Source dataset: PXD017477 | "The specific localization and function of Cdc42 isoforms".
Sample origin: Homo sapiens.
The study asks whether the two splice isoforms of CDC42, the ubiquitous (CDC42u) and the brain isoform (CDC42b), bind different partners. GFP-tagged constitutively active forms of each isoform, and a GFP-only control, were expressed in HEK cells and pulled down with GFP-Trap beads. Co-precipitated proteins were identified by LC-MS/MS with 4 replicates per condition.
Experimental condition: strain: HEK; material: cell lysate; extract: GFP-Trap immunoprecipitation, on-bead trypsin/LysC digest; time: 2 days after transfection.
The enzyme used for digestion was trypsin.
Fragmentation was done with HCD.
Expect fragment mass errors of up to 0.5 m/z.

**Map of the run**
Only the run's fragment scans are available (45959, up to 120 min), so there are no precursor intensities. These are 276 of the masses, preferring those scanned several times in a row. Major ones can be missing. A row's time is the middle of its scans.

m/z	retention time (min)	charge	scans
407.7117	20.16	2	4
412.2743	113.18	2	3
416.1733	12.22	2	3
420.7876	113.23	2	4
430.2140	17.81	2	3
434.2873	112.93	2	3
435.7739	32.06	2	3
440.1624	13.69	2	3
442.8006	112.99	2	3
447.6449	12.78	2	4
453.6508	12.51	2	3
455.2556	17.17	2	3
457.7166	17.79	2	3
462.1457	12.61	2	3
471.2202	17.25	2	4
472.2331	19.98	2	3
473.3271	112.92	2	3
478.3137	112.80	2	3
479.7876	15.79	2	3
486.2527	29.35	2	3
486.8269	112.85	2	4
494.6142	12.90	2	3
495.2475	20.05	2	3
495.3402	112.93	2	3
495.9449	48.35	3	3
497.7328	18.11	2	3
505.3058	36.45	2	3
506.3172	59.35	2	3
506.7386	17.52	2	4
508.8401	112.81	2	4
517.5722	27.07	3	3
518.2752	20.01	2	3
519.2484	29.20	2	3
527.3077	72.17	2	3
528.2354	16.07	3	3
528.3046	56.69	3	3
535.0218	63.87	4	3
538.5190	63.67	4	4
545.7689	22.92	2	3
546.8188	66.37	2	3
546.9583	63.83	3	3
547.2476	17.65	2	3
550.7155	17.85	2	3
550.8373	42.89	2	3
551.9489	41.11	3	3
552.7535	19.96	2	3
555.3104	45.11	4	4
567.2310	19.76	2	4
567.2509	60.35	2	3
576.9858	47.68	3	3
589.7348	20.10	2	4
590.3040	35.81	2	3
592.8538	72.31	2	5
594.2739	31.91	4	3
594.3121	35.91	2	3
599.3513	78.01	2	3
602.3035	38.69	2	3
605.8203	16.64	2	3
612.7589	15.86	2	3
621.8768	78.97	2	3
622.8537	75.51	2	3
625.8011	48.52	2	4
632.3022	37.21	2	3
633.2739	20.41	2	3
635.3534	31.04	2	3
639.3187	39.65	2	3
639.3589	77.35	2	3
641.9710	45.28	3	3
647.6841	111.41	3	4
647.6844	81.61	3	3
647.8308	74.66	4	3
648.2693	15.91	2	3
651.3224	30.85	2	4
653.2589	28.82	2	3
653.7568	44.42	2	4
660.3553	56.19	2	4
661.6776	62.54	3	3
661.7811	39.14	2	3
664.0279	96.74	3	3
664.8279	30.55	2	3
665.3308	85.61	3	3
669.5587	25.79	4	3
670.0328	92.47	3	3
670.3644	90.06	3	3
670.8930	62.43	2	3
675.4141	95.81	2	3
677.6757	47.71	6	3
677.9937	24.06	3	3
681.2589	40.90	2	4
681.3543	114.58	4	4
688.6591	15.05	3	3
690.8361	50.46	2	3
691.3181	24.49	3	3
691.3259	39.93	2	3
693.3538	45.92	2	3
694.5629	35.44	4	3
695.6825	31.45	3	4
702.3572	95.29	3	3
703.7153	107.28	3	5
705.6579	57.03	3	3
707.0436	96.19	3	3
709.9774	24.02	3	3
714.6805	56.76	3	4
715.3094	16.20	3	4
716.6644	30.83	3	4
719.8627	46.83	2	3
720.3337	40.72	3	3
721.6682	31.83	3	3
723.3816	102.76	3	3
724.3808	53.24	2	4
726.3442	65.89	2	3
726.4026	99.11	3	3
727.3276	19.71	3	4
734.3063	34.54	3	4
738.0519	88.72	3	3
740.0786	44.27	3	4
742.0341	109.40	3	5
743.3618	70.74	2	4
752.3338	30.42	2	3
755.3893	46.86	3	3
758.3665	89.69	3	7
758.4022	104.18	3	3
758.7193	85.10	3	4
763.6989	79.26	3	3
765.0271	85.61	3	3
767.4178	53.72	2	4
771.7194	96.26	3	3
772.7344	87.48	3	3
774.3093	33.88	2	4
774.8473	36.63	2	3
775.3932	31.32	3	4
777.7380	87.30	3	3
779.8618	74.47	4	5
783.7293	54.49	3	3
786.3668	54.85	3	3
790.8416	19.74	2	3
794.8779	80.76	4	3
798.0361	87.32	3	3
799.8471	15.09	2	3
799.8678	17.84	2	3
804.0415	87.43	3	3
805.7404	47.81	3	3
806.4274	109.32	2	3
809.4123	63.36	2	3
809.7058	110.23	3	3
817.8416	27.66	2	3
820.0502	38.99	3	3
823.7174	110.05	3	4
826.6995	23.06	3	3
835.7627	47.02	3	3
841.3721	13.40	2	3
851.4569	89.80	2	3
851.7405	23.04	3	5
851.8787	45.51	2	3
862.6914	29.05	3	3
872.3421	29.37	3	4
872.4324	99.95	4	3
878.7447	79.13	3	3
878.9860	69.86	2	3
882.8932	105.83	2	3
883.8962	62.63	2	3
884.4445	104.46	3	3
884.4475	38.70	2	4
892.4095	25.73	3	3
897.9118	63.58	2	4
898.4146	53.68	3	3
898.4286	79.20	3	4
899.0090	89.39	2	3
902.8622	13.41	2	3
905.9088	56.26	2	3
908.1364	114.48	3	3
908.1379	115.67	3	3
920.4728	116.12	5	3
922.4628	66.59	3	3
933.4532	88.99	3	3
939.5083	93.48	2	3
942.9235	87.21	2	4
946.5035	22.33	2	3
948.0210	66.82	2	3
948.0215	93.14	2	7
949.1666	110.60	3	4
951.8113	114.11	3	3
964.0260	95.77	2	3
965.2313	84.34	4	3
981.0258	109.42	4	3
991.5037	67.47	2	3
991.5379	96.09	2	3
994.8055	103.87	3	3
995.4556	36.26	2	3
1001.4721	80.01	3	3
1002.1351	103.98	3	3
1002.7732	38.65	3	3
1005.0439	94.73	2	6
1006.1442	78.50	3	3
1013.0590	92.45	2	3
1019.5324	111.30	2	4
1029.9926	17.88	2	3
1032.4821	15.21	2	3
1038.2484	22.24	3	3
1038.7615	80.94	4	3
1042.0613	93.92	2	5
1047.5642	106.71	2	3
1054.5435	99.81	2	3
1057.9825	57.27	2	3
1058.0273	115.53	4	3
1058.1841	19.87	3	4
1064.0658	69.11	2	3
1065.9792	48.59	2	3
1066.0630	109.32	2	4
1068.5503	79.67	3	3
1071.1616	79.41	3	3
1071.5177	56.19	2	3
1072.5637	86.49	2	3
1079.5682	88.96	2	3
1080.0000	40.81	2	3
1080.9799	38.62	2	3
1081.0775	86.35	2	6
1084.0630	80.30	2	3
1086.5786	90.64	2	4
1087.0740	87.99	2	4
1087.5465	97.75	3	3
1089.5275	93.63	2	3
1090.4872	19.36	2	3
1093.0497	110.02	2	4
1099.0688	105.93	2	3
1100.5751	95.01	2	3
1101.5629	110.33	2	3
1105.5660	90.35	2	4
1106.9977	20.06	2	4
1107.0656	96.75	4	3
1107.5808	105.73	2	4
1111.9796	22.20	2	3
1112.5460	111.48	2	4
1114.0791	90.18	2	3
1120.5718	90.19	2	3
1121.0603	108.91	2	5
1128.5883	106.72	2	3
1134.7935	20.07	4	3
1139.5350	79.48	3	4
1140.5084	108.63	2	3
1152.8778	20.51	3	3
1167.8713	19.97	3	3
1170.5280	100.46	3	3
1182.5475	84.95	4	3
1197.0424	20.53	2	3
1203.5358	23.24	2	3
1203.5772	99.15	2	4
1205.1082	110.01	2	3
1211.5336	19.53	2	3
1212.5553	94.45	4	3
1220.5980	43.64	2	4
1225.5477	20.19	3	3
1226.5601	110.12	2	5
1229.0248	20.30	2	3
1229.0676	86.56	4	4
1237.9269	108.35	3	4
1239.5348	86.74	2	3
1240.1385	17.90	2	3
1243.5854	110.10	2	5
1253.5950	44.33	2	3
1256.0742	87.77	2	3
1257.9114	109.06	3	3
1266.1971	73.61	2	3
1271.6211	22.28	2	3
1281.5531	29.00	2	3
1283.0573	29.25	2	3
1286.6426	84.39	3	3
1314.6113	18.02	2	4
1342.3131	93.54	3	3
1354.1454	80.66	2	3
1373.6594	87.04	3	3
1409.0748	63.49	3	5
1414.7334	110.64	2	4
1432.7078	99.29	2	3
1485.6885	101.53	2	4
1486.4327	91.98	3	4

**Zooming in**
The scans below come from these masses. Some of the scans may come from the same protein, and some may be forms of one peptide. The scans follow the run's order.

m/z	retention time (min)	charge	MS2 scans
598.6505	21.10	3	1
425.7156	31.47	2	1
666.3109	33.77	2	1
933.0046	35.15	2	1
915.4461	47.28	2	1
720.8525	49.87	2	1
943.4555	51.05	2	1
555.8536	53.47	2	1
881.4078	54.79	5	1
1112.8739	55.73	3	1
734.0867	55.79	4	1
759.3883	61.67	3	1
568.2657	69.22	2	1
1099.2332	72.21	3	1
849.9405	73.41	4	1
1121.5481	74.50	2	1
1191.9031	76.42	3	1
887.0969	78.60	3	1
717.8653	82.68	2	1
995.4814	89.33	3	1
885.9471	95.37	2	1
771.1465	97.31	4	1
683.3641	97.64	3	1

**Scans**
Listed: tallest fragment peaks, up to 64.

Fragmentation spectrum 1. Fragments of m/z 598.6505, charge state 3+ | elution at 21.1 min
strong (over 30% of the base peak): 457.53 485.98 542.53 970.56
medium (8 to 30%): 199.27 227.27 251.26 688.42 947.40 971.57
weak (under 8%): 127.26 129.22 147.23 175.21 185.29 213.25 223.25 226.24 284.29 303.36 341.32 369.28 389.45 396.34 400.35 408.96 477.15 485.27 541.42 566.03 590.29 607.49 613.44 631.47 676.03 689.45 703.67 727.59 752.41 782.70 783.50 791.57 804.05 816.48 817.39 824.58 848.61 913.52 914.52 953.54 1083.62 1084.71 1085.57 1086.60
Candidate: VLQCHKPVHAEYLEK [highly likely]
From: Diphosphoinositol polyphosphate phosphohydrolase 3-beta (NUDT11, Q96G61) (or a close relative)
Peak identities: 185.29 (a2); 791.57 (y13++); 727.59 (y12++); 129.22 (y1-H2O); 213.25 (b2); 1085.57 (y9); 147.23 (y1); 703.67 (b12++); 1086.60 (y9 isotope)

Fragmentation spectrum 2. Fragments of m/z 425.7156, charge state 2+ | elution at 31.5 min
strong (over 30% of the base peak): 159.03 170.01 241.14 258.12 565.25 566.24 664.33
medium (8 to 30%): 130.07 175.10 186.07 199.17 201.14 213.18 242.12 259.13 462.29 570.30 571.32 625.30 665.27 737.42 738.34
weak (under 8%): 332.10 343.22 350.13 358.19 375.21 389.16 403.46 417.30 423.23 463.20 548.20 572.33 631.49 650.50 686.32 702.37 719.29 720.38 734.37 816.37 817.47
Candidate: WVCSSLR [highly likely]
From: Fatty acid synthase (FASN, P49327)
Peak identities: 565.25 (y5); 258.12 (a2); 664.33 (y6); 566.24 (y5 isotope); 175.10 (y1); 665.27 (y6 isotope); 462.29 (y4); 548.20 (y5-NH3); 375.21 (y3); 463.20 (y4 isotope); 389.16 (b3); 358.19 (y3-NH3)

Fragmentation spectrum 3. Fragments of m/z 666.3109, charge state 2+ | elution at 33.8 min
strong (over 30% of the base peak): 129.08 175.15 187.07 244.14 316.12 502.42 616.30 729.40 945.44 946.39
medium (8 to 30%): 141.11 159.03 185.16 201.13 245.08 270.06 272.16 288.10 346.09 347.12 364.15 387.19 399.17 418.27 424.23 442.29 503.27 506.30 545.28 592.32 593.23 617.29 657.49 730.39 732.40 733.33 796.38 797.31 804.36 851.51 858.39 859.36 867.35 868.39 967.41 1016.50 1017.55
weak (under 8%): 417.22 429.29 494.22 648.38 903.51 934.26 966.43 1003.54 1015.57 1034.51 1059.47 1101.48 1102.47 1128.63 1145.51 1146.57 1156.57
Candidate: ADEASELACPTPK [highly likely]
From: Fatty acid synthase (FASN, P49327)
Peak identities: 945.44 (y9); 316.12 (b3); 187.07 (b2); 729.40 (y7); 616.30 (y6); 129.08 (y1-H2O); 244.14 (y2); 946.39 (y9 isotope); 545.28 (y5); 1016.50 (y10); 858.39 (y8); 1017.55 (y10 isotope); 442.29 (y4); 159.03 (a2); 859.36 (y8 isotope); 424.23 (y4-H2O); 617.29 (y6 isotope); 730.39 (y7 isotope); 387.19 (b4); 657.49 (p-H2O++); 288.10 (a3); 1145.51 (y11); 1146.57 (y11 isotope); 1128.63 (y11-NH3)

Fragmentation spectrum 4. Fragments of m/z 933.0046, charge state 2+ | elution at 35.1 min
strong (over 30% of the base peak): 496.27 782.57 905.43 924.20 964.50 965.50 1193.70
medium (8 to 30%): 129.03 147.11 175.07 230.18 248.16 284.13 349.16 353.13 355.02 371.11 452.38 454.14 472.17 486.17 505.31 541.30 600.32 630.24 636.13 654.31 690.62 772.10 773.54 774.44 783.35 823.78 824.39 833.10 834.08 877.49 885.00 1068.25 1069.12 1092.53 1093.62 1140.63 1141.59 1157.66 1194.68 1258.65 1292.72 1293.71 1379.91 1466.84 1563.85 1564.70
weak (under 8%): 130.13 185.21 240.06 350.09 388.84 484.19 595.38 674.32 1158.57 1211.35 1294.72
Candidate: LSTPSSVTKPANSVFTTK [almost certain]
From: Zinc finger CCCH-type antiviral protein 1 (ZC3HAV1, Q7Z2W4)
Peak identities: 964.50 (y9); 782.57 (y15++); 965.50 (y9 isotope); 1193.70 (y11); 924.20 (p-H2O++); 496.27 (y4); 833.10 (y16++); 129.03 (y1-H2O); 1092.53 (y10); 1194.68 (y11 isotope); 284.13 (b3-H2O); 248.16 (y2); 773.54 (b8 or y15-H2O++); 349.16 (y3); 230.18 (y2-H2O); 147.11 (y1); 1292.72 (y12); 654.31 (b7-H2O); 690.62 (y13++); 486.17 (b5); 1564.70 (y15 isotope); 1093.62 (y10 isotope); 1293.71 (y12 isotope); 1466.84 (y14); 1563.85 (y15); 595.38 (y5)

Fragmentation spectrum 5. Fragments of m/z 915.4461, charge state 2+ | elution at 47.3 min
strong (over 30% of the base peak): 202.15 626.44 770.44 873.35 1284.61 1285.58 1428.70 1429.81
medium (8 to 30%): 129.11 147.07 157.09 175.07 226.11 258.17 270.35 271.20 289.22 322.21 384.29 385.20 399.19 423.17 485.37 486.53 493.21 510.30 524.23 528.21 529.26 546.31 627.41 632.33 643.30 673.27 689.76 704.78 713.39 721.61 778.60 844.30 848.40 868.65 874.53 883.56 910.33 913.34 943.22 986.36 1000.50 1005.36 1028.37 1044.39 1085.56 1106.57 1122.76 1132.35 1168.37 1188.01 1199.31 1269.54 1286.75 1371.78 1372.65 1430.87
Candidate: NSSLGSPSNLCGSPPGSIR [highly likely]
From: RING finger protein unkempt homolog (UNK, Q9C0B0)
Peak identities: 626.44 (y6); 1284.61 (y13); 1285.58 (y13 isotope); 1428.70 (y15); 202.15 (b2); 873.35 (y9); 1429.81 (y15 isotope); 770.44 (y8); 175.07 (y1); 528.21 (b6-H2O); 986.36 (y10); 874.53 (y9 isotope); 643.30 (b7); 546.31 (b6); 627.41 (y6 isotope); 844.30 (b9); 289.22 (b3); 384.29 (b4-H2O); 713.39 (y7 or b8-NH3); 1371.78 (y14); 157.09 (y1-H2O)

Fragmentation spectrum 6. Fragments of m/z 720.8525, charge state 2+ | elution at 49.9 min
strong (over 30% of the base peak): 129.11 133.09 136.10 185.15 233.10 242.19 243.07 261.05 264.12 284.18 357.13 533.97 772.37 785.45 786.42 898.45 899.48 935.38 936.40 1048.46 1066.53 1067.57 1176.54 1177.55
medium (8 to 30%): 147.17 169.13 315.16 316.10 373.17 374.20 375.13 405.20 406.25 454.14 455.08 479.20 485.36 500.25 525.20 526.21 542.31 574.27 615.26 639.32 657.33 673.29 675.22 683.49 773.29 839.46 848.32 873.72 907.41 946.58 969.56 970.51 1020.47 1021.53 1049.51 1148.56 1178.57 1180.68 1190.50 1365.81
Candidate: EMNPALGIDCLHK [highly likely]
From: T-complex protein 1 subunit epsilon (CCT5, P48643)
Peak identities: 1066.53 (y10); 785.45 (y7); 1067.57 (y10 isotope); 898.45 (y8); 533.97 (y10++); 357.13 (b3-H2O); 786.42 (y7 isotope); 261.05 (b2); 243.07 (b2-H2O); 129.11 (y1-H2O); 284.18 (y2); 233.10 (a2); 899.48 (y8 isotope); 525.20 (b5-H2O); 375.13 (b3); 969.56 (y9); 147.17 (y1); 615.26 (y5); 454.14 (b4-H2O); 500.25 (y4); 485.36 (y9++); 1180.68 (y11)

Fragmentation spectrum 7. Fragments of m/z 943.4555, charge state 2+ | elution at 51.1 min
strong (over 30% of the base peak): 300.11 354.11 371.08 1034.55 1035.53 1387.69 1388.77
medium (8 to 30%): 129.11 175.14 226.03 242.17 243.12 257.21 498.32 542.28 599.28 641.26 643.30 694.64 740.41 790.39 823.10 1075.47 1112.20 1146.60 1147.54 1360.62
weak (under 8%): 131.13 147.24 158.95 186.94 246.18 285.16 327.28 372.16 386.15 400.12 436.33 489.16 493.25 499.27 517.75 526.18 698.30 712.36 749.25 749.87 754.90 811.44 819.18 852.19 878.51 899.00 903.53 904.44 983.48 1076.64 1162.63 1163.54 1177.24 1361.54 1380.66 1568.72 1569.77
Candidate: LQFHDVAGDIFHQQCK [highly likely]
From: Glucose-6-phosphate 1-dehydrogenase (G6PD, P11413)
Peak identities: 371.08 (b3-H2O); 1360.62 (y12); 823.10 (y14++); 1146.60 (y10); 790.39 (y6); 1075.47 (y9); 643.30 (y5); 242.17 (b2); 740.41 (b6); 641.26 (b5); 498.32 (a4); 1147.54 (y10 isotope); 129.11 (y1-H2O); 526.18 (b4); 983.48 (b9); 1361.54 (y12 isotope); 903.53 (y7); 811.44 (b7); 147.24 (y1); 489.16 (y4-NH3); 1380.66 (b12); 712.36 (a6); 754.90 (b13++); 1076.64 (y9 isotope)

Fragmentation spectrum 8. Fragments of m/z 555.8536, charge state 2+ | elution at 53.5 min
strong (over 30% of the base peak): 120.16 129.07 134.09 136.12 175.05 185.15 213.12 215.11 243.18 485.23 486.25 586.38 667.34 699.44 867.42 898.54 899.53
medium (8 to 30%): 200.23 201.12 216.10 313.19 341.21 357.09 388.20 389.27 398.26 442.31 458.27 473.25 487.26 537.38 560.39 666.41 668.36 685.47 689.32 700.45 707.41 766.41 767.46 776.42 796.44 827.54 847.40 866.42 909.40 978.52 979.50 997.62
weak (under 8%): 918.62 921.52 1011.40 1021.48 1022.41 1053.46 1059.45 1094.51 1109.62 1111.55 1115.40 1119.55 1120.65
Candidate: IVAQLLIQGR [almost certain]
From: HSPB1-associated protein 1 (HSPBAP1, Q96EW2)
Peak identities: 898.54 (y8); 185.15 (a2); 215.11 (y2-NH3); 699.44 (y6); 175.05 (y1); 213.12 (b2); 586.38 (y5); 899.53 (y8 isotope); 827.54 (y7); 473.25 (y4); 700.45 (y6 isotope); 997.62 (y9); 918.62 (b9-H2O)

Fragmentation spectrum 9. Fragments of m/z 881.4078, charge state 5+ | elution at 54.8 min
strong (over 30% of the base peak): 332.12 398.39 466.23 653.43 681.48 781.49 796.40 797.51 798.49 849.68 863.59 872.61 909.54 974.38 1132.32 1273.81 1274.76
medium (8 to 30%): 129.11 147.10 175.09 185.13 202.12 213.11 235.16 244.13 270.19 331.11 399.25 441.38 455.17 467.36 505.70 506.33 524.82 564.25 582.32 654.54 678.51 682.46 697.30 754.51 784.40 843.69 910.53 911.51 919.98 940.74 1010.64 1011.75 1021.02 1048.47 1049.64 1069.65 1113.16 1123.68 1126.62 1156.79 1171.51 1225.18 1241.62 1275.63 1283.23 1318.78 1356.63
Candidate: IRQPSVDLTDDDQTSSVPHSAISDIMSSDQETYSCKPHGR [highly likely]
From: Centrosomal protein of 170 kDa (CEP170, Q5SW79)
Peak identities: 796.40 (b7); 1273.81 (y23++); 849.68 (y23+++); 466.23 (y4); 797.51 (b7 isotope); 974.38 (y27+++); 909.54 (b8); 863.59 (y15++); 681.48 (b6); 653.43 (y11++ or a6); 398.39 (b3); 910.53 (b8 isotope); 940.74 (y26+++); 1021.02 (y18++); 784.40 (y7); 1156.79 (y21++); 1225.18 (y22++); 1010.64 (b9); 754.51 (y13++); 1048.47 (y9); 1113.16 (y20++); 919.98 (y16++); 582.32 (b5); 1049.64 (y9 isotope); 697.30 (y6); 175.09 (y1); 1283.23 (b24++); 185.13 (y3++); 682.46 (b6 isotope); 678.51 (b12++); 1241.62 (y34+++); 270.19 (b2); 524.82 (y9++); 564.25 (b5-H2O)

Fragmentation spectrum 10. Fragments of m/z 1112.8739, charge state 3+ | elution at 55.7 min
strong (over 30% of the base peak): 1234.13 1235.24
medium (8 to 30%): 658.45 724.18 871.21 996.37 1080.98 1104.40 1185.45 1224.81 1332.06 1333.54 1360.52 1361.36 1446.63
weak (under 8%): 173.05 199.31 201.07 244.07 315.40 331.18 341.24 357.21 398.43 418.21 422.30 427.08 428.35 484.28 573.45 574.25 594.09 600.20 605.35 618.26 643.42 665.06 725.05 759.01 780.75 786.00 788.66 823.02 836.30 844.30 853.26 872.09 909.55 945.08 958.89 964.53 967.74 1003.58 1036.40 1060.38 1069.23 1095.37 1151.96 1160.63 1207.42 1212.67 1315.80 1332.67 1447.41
Candidate: AESSAGDGPVPYSQGSSSLIMPRPNSVAATSSTK [highly likely]
From: Protein TANC1 (TANC1, Q9C0D5)
Peak identities: 996.37 (y20++); 871.21 (b10); 1332.06 (y26++); 724.18 (y14++); 1446.63 (y14); 1224.81 (y24-H2O++); 1360.52 (y27++); 658.45 (y13++ or y20-H2O+++); 1185.45 (y23++); 618.26 (b7); 872.09 (b10 isotope); 853.26 (b10-H2O); 422.30 (y4); 173.05 (a2); 201.07 (b2); 600.20 (b7-H2O); 594.09 (y6); 1315.80 (y13)

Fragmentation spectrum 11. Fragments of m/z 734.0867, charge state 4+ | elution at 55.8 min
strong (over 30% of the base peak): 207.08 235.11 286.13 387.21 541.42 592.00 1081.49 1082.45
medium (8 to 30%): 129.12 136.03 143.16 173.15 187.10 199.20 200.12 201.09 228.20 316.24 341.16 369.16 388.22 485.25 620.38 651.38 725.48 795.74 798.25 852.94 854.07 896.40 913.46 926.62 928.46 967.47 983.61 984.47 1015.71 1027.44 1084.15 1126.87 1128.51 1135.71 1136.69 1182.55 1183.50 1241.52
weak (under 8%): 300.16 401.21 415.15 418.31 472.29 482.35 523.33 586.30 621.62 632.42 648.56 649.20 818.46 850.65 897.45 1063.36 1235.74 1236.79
Candidate: AYVESICSNNFDSFLHETHENKYGK picked at isotope +1 [more likely than not]
From: Zinc finger CCCH-type antiviral protein 1 (ZC3HAV1, Q7Z2W4), if the peptide is right
Peak identities: 1081.49 (b10); 1082.45 (b10 isotope); 541.42 (b10++); 207.08 (a2); 235.11 (b2); 187.10 (y2-NH3); 136.03 (imm(Y)); 1135.71 (y19++); 852.94 (y14++); 967.47 (b9); 129.12 (y1-H2O); 795.74 (y13++); 1084.15 (y18++); 316.24 (b3-H2O); 926.62 (y15++); 983.61 (y16++); 1063.36 (b10-H2O); 1235.74 (y21++)

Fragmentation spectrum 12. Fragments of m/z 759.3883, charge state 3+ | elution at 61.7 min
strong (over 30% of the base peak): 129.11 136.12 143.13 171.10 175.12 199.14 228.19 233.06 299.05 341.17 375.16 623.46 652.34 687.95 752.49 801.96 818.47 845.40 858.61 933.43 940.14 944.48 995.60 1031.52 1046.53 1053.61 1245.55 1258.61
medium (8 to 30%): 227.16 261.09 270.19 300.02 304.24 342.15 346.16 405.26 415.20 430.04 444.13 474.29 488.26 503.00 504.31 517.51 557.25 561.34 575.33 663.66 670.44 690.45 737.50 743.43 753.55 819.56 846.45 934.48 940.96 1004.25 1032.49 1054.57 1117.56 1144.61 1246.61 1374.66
Candidate: AVVQYLVEEGAAIDQTDKNGR [almost certain]
From: Protein TANC1 (TANC1, Q9C0D5)
Peak identities: 801.96 (y15++); 940.14 (y17++); 171.10 (b2); 143.13 (a2); 858.61 (y16++); 752.49 (y14++); 933.43 (y8); 1053.61 (y19++); 1031.52 (b9); 136.12 (imm(Y)); 623.46 (y12++); 687.95 (y13++); 175.12 (y1); 1046.53 (y9); 818.47 (y7); 1245.55 (y12); 1004.25 (y18++); 270.19 (b3); 474.29 (y4); 934.48 (y8 isotope); 1032.49 (b9 isotope); 743.43 (y14-H2O++); 1117.56 (y10); 690.45 (y6); 346.16 (y3); 819.56 (y7 isotope); 1374.66 (y13); 561.34 (b5); 1246.61 (y12 isotope)

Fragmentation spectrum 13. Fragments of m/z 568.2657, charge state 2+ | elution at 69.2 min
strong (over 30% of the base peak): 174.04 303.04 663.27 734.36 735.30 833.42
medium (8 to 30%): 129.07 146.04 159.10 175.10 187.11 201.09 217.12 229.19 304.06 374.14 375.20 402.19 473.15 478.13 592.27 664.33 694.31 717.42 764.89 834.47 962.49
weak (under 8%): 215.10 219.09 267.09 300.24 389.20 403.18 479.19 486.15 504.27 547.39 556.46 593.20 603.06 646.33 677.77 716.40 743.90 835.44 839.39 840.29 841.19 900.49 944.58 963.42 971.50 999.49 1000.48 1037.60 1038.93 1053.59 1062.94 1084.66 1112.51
Candidate: [+42.0106]-MEVAANCSLR [highly likely]
From: NudC domain-containing protein 1 (NUDCD1, Q96RS6)
Peak identities: 734.36 (y7); 303.04 (b2); 663.27 (y6); 174.04 (b1); 735.30 (y7 isotope); 833.42 (y8); 592.27 (y5); 402.19 (b3); 146.04 (a1); 175.10 (y1); 664.33 (y6 isotope); 834.47 (y8 isotope); 473.15 (b4); 374.14 (a3); 478.13 (y4); 962.49 (y9); 375.20 (y3); 963.42 (y9 isotope); 646.33 (y6-NH3); 593.20 (y5 isotope); 403.18 (b3 isotope); 716.40 (y7-H2O)

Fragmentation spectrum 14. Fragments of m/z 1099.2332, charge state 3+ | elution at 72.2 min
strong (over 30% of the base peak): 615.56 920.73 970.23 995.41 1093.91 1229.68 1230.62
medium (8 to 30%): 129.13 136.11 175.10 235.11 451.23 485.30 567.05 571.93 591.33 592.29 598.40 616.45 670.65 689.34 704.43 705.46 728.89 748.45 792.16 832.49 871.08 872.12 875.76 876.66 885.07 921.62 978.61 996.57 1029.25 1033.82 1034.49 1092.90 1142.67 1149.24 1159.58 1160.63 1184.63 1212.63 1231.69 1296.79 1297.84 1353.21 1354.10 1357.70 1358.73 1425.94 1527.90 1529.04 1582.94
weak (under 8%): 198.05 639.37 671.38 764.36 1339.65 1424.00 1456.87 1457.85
Candidate: VLTHFFEREPPAASWAVQPHYQLPTAFR [almost certain]
From: Xaa-Arg dipeptidase (PM20D2, Q8IYS1)
Peak identities: 1229.68 (y10); 1230.62 (y10 isotope); 920.73 (b16++); 615.56 (y10++); 995.41 (y8); 970.23 (b17++); 591.33 (y5); 1034.49 (b18++); 1296.79 (b22++); 1357.70 (y11); 792.16 (b14++); 1159.58 (b9); 175.10 (y1); 832.49 (y7); 996.57 (y8 isotope); 567.05 (y9++); 136.11 (imm(Y)); 1582.94 (b14); 748.45 (b13++); 885.07 (b15++); 1160.63 (b9 isotope); 1212.63 (y10-NH3); 598.40 (b5); 1358.73 (y11 isotope); 728.89 (y12++); 1527.90 (y13); 451.23 (b4); 704.43 (y6); 1353.21 (b23++); 1529.04 (y13 isotope); 764.36 (y13++); 1456.87 (y12); 1457.85 (y12 isotope); 1339.65 (y11-H2O)

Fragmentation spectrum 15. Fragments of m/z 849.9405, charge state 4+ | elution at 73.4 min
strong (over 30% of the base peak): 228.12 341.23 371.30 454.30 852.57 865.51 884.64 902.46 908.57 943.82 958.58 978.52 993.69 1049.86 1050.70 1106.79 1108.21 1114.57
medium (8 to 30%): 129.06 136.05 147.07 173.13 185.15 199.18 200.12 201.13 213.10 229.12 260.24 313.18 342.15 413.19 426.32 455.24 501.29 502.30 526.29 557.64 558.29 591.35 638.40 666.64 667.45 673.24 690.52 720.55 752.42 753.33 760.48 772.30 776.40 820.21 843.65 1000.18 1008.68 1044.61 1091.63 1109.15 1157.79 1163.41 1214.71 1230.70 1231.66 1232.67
Candidate: no confident match

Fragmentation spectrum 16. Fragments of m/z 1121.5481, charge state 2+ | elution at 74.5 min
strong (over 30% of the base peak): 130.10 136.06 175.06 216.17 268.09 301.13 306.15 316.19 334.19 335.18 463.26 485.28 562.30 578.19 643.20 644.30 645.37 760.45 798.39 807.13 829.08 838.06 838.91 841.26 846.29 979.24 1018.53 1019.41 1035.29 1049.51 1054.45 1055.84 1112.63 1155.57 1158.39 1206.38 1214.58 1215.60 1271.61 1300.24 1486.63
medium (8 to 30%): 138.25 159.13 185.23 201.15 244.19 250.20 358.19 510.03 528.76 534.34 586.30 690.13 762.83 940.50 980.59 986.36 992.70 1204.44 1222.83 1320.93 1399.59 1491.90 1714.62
Candidate: ITALEDISTEDGDRLYSLCK [highly likely]
From: Centromere/kinetochore protein zw10 homolog (ZW10, O43264)
Peak identities: 643.20 (b6); 1486.63 (y13); 1054.45 (y9); 268.09 (b3-H2O); 136.06 (imm(Y)); 979.24 (y17++); 1112.63 (p-H2O++); 1714.62 (y15); 1399.59 (y12); 940.50 (b17++); 510.03 (b5-H2O); 250.20 (y2); 980.59 (y8-NH3)

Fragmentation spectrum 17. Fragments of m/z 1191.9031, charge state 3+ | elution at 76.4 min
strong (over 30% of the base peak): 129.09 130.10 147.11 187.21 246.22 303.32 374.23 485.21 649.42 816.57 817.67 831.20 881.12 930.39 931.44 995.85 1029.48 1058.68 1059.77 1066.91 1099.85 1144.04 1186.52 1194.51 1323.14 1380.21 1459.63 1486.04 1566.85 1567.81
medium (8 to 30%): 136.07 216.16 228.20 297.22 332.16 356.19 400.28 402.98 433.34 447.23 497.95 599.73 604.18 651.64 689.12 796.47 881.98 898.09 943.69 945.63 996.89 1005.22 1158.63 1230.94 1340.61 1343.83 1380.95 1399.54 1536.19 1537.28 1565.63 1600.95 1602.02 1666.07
Candidate: YPDRWIVPGGGMEPEEEPGGAAVREVYEEAGVK [highly likely]
From: Diphosphoinositol polyphosphate phosphohydrolase 3-beta (NUDT11, Q96G61) (or a close relative)
Peak identities: 930.39 (b7); 816.57 (y16++); 931.44 (b7 isotope); 147.11 (y1); 374.23 (y4); 246.22 (y2); 1058.68 (y20++); 129.09 (y1-H2O); 881.12 (y17++); 1066.91 (y30+++); 303.32 (y3); 1340.61 (b25++); 945.63 (y18++); 599.73 (b11++); 1536.19 (b28++); 356.19 (y4-H2O); 1600.95 (b29++); 136.07 (imm(Y)); 228.20 (y2-H2O)

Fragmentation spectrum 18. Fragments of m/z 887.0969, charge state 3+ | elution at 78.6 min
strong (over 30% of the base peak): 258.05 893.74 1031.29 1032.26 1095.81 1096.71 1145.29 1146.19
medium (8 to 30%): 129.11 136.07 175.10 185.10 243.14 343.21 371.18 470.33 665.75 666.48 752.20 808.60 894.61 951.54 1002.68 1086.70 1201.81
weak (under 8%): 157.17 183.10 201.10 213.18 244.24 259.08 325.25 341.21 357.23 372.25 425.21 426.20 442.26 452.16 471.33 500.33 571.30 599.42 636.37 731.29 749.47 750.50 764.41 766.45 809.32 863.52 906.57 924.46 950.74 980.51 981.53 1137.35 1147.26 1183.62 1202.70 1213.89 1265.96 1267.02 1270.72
Candidate: GAELVEGCDGILGDNFRPTQPLSDR [highly likely]
From: Carbonic anhydrase-related protein (CA8, P35219)
Peak identities: 1095.81 (y20++); 1031.29 (y19++); 1145.29 (y21++); 258.05 (b3); 893.74 (y16++); 371.18 (b4); 129.11 (b2); 1086.70 (y20-H2O++); 752.20 (y13++); 808.60 (y14++); 175.10 (y1); 1002.68 (y18++); 343.21 (a4); 1201.81 (y22++); 470.33 (b5); 665.75 (b14++ or y11++); 442.26 (a5); 372.25 (b4 isotope); 157.17 (y1-H2O); 452.16 (b5-H2O)

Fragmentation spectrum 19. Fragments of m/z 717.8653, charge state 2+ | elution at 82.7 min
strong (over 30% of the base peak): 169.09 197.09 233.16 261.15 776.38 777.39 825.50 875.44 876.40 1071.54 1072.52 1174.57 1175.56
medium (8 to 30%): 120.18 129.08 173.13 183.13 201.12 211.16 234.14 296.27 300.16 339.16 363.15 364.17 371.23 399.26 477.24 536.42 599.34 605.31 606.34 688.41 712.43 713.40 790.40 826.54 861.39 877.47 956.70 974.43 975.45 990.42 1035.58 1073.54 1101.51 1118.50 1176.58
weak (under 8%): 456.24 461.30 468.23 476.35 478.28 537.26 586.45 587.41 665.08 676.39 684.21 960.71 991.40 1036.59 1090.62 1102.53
Candidate: FICPVVGLEMNGR [highly likely]
From: Replication termination factor 2 (RTF2, Q9BY42)
Peak identities: 776.38 (y7); 233.16 (a2); 875.44 (y8); 1174.57 (y11); 1071.54 (y10); 1175.56 (y11 isotope); 261.15 (b2); 1072.52 (y10 isotope); 777.39 (y7 isotope); 876.40 (y8 isotope); 536.42 (y10++); 606.34 (y5); 364.17 (b3); 477.24 (y4); 974.43 (y9); 688.41 (a7); 975.45 (y9 isotope); 461.30 (b4); 478.28 (y4 isotope)

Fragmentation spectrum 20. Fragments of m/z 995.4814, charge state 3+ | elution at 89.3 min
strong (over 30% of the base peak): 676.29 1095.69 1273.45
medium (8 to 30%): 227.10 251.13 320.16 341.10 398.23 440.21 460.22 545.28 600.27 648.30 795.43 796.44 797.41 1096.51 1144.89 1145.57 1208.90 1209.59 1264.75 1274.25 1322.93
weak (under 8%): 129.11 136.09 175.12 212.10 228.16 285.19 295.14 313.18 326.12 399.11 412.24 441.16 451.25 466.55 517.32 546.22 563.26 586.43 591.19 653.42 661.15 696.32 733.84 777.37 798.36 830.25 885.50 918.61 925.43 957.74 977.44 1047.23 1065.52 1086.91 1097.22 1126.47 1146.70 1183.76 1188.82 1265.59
Candidate: GGPEVQQVPAGERPLWFICS[-18.0106]GM[+15.9949]GTQWR [less likely]; or GGPEVQQVPAGERPLWFICSGM[+15.9949]GT[-18.0106]QWR [less likely]
Too few site-determining ions to place the modification firmly.
From: Fatty acid synthase (FASN, P49327), if the peptide is right
Peak identities for the leading candidate: 1095.69 (y19++); 1273.45 (y22++); 1322.93 (y23++); 341.10 (b4); 1144.89 (y20++); 440.21 (b5); 1208.90 (y21++); 795.43 (b8); 918.61 (y15++); 412.24 (a5); 313.18 (a4); 696.32 (b7); 1047.23 (y18++); 212.10 (b3); 653.42 (b13++); 175.12 (y1)

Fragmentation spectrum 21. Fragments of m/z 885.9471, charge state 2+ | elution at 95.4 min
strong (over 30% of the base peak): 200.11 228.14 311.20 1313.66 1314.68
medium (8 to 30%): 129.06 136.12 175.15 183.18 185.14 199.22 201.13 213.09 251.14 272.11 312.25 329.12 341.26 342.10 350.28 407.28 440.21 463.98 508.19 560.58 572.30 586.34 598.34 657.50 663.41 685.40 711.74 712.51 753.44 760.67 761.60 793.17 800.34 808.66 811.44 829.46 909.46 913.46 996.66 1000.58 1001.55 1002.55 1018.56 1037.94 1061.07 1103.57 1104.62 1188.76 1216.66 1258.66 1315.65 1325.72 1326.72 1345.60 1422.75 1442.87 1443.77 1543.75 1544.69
Candidate: NITEPLCSLDINWPR [highly likely]
From: Lethal(2) giant larvae protein homolog 1 (LLGL1, Q15334)
Peak identities: 1313.66 (y11); 200.11 (a2); 1314.68 (y11 isotope); 228.14 (b2); 311.20 (b3-H2O); 1103.57 (y9); 657.50 (y11++); 440.21 (b4-H2O or y3-H2O); 1000.58 (y8); 272.11 (y2); 1104.62 (y9 isotope); 1543.75 (y13); 685.40 (y5); 753.44 (b7-H2O); 1442.87 (y12); 1216.66 (y10); 1544.69 (y13 isotope); 572.30 (y4); 175.15 (y1); 800.34 (y6); 329.12 (b3); 913.46 (y7); 1443.77 (y12 isotope)

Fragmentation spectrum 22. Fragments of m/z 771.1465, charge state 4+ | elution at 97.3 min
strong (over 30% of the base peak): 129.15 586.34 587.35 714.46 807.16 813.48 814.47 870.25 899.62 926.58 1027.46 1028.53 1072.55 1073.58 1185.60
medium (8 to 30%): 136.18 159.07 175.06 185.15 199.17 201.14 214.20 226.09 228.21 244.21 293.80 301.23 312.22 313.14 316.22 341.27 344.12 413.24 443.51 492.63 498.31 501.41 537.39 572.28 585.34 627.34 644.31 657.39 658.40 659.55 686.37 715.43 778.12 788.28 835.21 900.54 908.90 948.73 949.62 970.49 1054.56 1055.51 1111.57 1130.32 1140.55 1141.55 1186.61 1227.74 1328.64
Candidate: SDITKLEVDAIVNAANSSLLGGGGVDGCIHR [highly likely]
From: ADP-ribose glycohydrolase MACROD1 (MACROD1, Q9BQ69)
Peak identities: 714.46 (y15++); 1027.46 (y11); 1072.55 (b10); 899.62 (y19++); 1073.58 (b10 isotope); 807.16 (y17++); 1028.53 (y11 isotope); 1185.60 (b11); 585.34 (y5); 175.06 (y1 or a2); 1140.55 (y12); 1054.56 (b10-H2O); 1186.61 (b11 isotope); 970.49 (y10); 658.40 (b6); 1141.55 (y12 isotope); 501.41 (b9++); 312.22 (y2); 316.22 (b3)

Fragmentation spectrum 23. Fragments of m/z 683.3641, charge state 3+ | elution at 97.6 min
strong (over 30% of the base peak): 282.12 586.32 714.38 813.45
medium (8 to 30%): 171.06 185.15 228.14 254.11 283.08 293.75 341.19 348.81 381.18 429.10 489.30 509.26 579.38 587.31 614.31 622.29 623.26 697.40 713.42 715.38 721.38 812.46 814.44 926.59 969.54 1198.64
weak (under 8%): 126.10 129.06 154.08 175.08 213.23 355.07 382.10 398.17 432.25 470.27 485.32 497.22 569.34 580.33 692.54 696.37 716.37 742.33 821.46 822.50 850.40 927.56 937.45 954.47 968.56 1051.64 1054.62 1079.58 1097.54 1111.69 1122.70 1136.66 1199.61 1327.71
Candidate: not identified

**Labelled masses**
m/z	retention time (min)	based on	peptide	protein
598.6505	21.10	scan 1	VLQCHKPVHAEYLEK	NUDT11 (or a close relative)
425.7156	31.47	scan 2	WVCSSLR	FASN
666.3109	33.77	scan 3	ADEASELACPTPK	FASN
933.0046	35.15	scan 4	LSTPSSVTKPANSVFTTK	ZC3HAV1
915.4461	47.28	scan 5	NSSLGSPSNLCGSPPGSIR	UNK
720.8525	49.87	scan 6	EMNPALGIDCLHK	CCT5
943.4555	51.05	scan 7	LQFHDVAGDIFHQQCK	G6PD
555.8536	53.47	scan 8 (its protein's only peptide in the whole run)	IVAQLLIQGR	HSPBAP1 (rests on one peptide)
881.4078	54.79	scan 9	IRQPSVDLTDDDQTSSVPHSAISDIMSSDQETYSCKPHGR	CEP170
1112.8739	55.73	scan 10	AESSAGDGPVPYSQGSSSLIMPRPNSVAATSSTK	TANC1
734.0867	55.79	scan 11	AYVESICSNNFDSFLHETHENKYGK picked at isotope +1 (uncertain)	ZC3HAV1, if the peptide is right
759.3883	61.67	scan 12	AVVQYLVEEGAAIDQTDKNGR	TANC1
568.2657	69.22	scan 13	[+42.0106]-MEVAANCSLR	NUDCD1
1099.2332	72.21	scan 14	VLTHFFEREPPAASWAVQPHYQLPTAFR	PM20D2
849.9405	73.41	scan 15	not assigned	-
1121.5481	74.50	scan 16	ITALEDISTEDGDRLYSLCK	ZW10
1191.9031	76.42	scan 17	YPDRWIVPGGGMEPEEEPGGAAVREVYEEAGVK	NUDT11 (or a close relative)
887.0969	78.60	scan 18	GAELVEGCDGILGDNFRPTQPLSDR	CA8
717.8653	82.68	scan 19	FICPVVGLEMNGR	RTF2
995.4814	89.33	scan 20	GGPEVQQVPAGERPLWFICS[-18.0106]GM[+15.9949]GTQWR (only a guess)	FASN, if the peptide is right
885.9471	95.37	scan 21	NITEPLCSLDINWPR	LLGL1
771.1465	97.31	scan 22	SDITKLEVDAIVNAANSSLLGGGGVDGCIHR	MACROD1
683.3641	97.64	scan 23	not assigned	-

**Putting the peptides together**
- Scans 1 and 17: 2 peptides of Diphosphoinositol polyphosphate phosphohydrolase 3-beta (NUDT11, Q96G61). These scans cover residues 41-73 and 128-142 of its 164 residues. Each could also come from a close relative.
- Scans 2 and 3: 2 peptides of Fatty acid synthase (FASN, P49327). These scans cover residues 1546-1552 and 2194-2206 of its 2511 residues. Scan 20 may belong here too.
- Scans 10 and 12: 2 peptides of Protein TANC1 (TANC1, Q9C0D5). These scans cover residues 288-321 and 1192-1212 of its 1861 residues.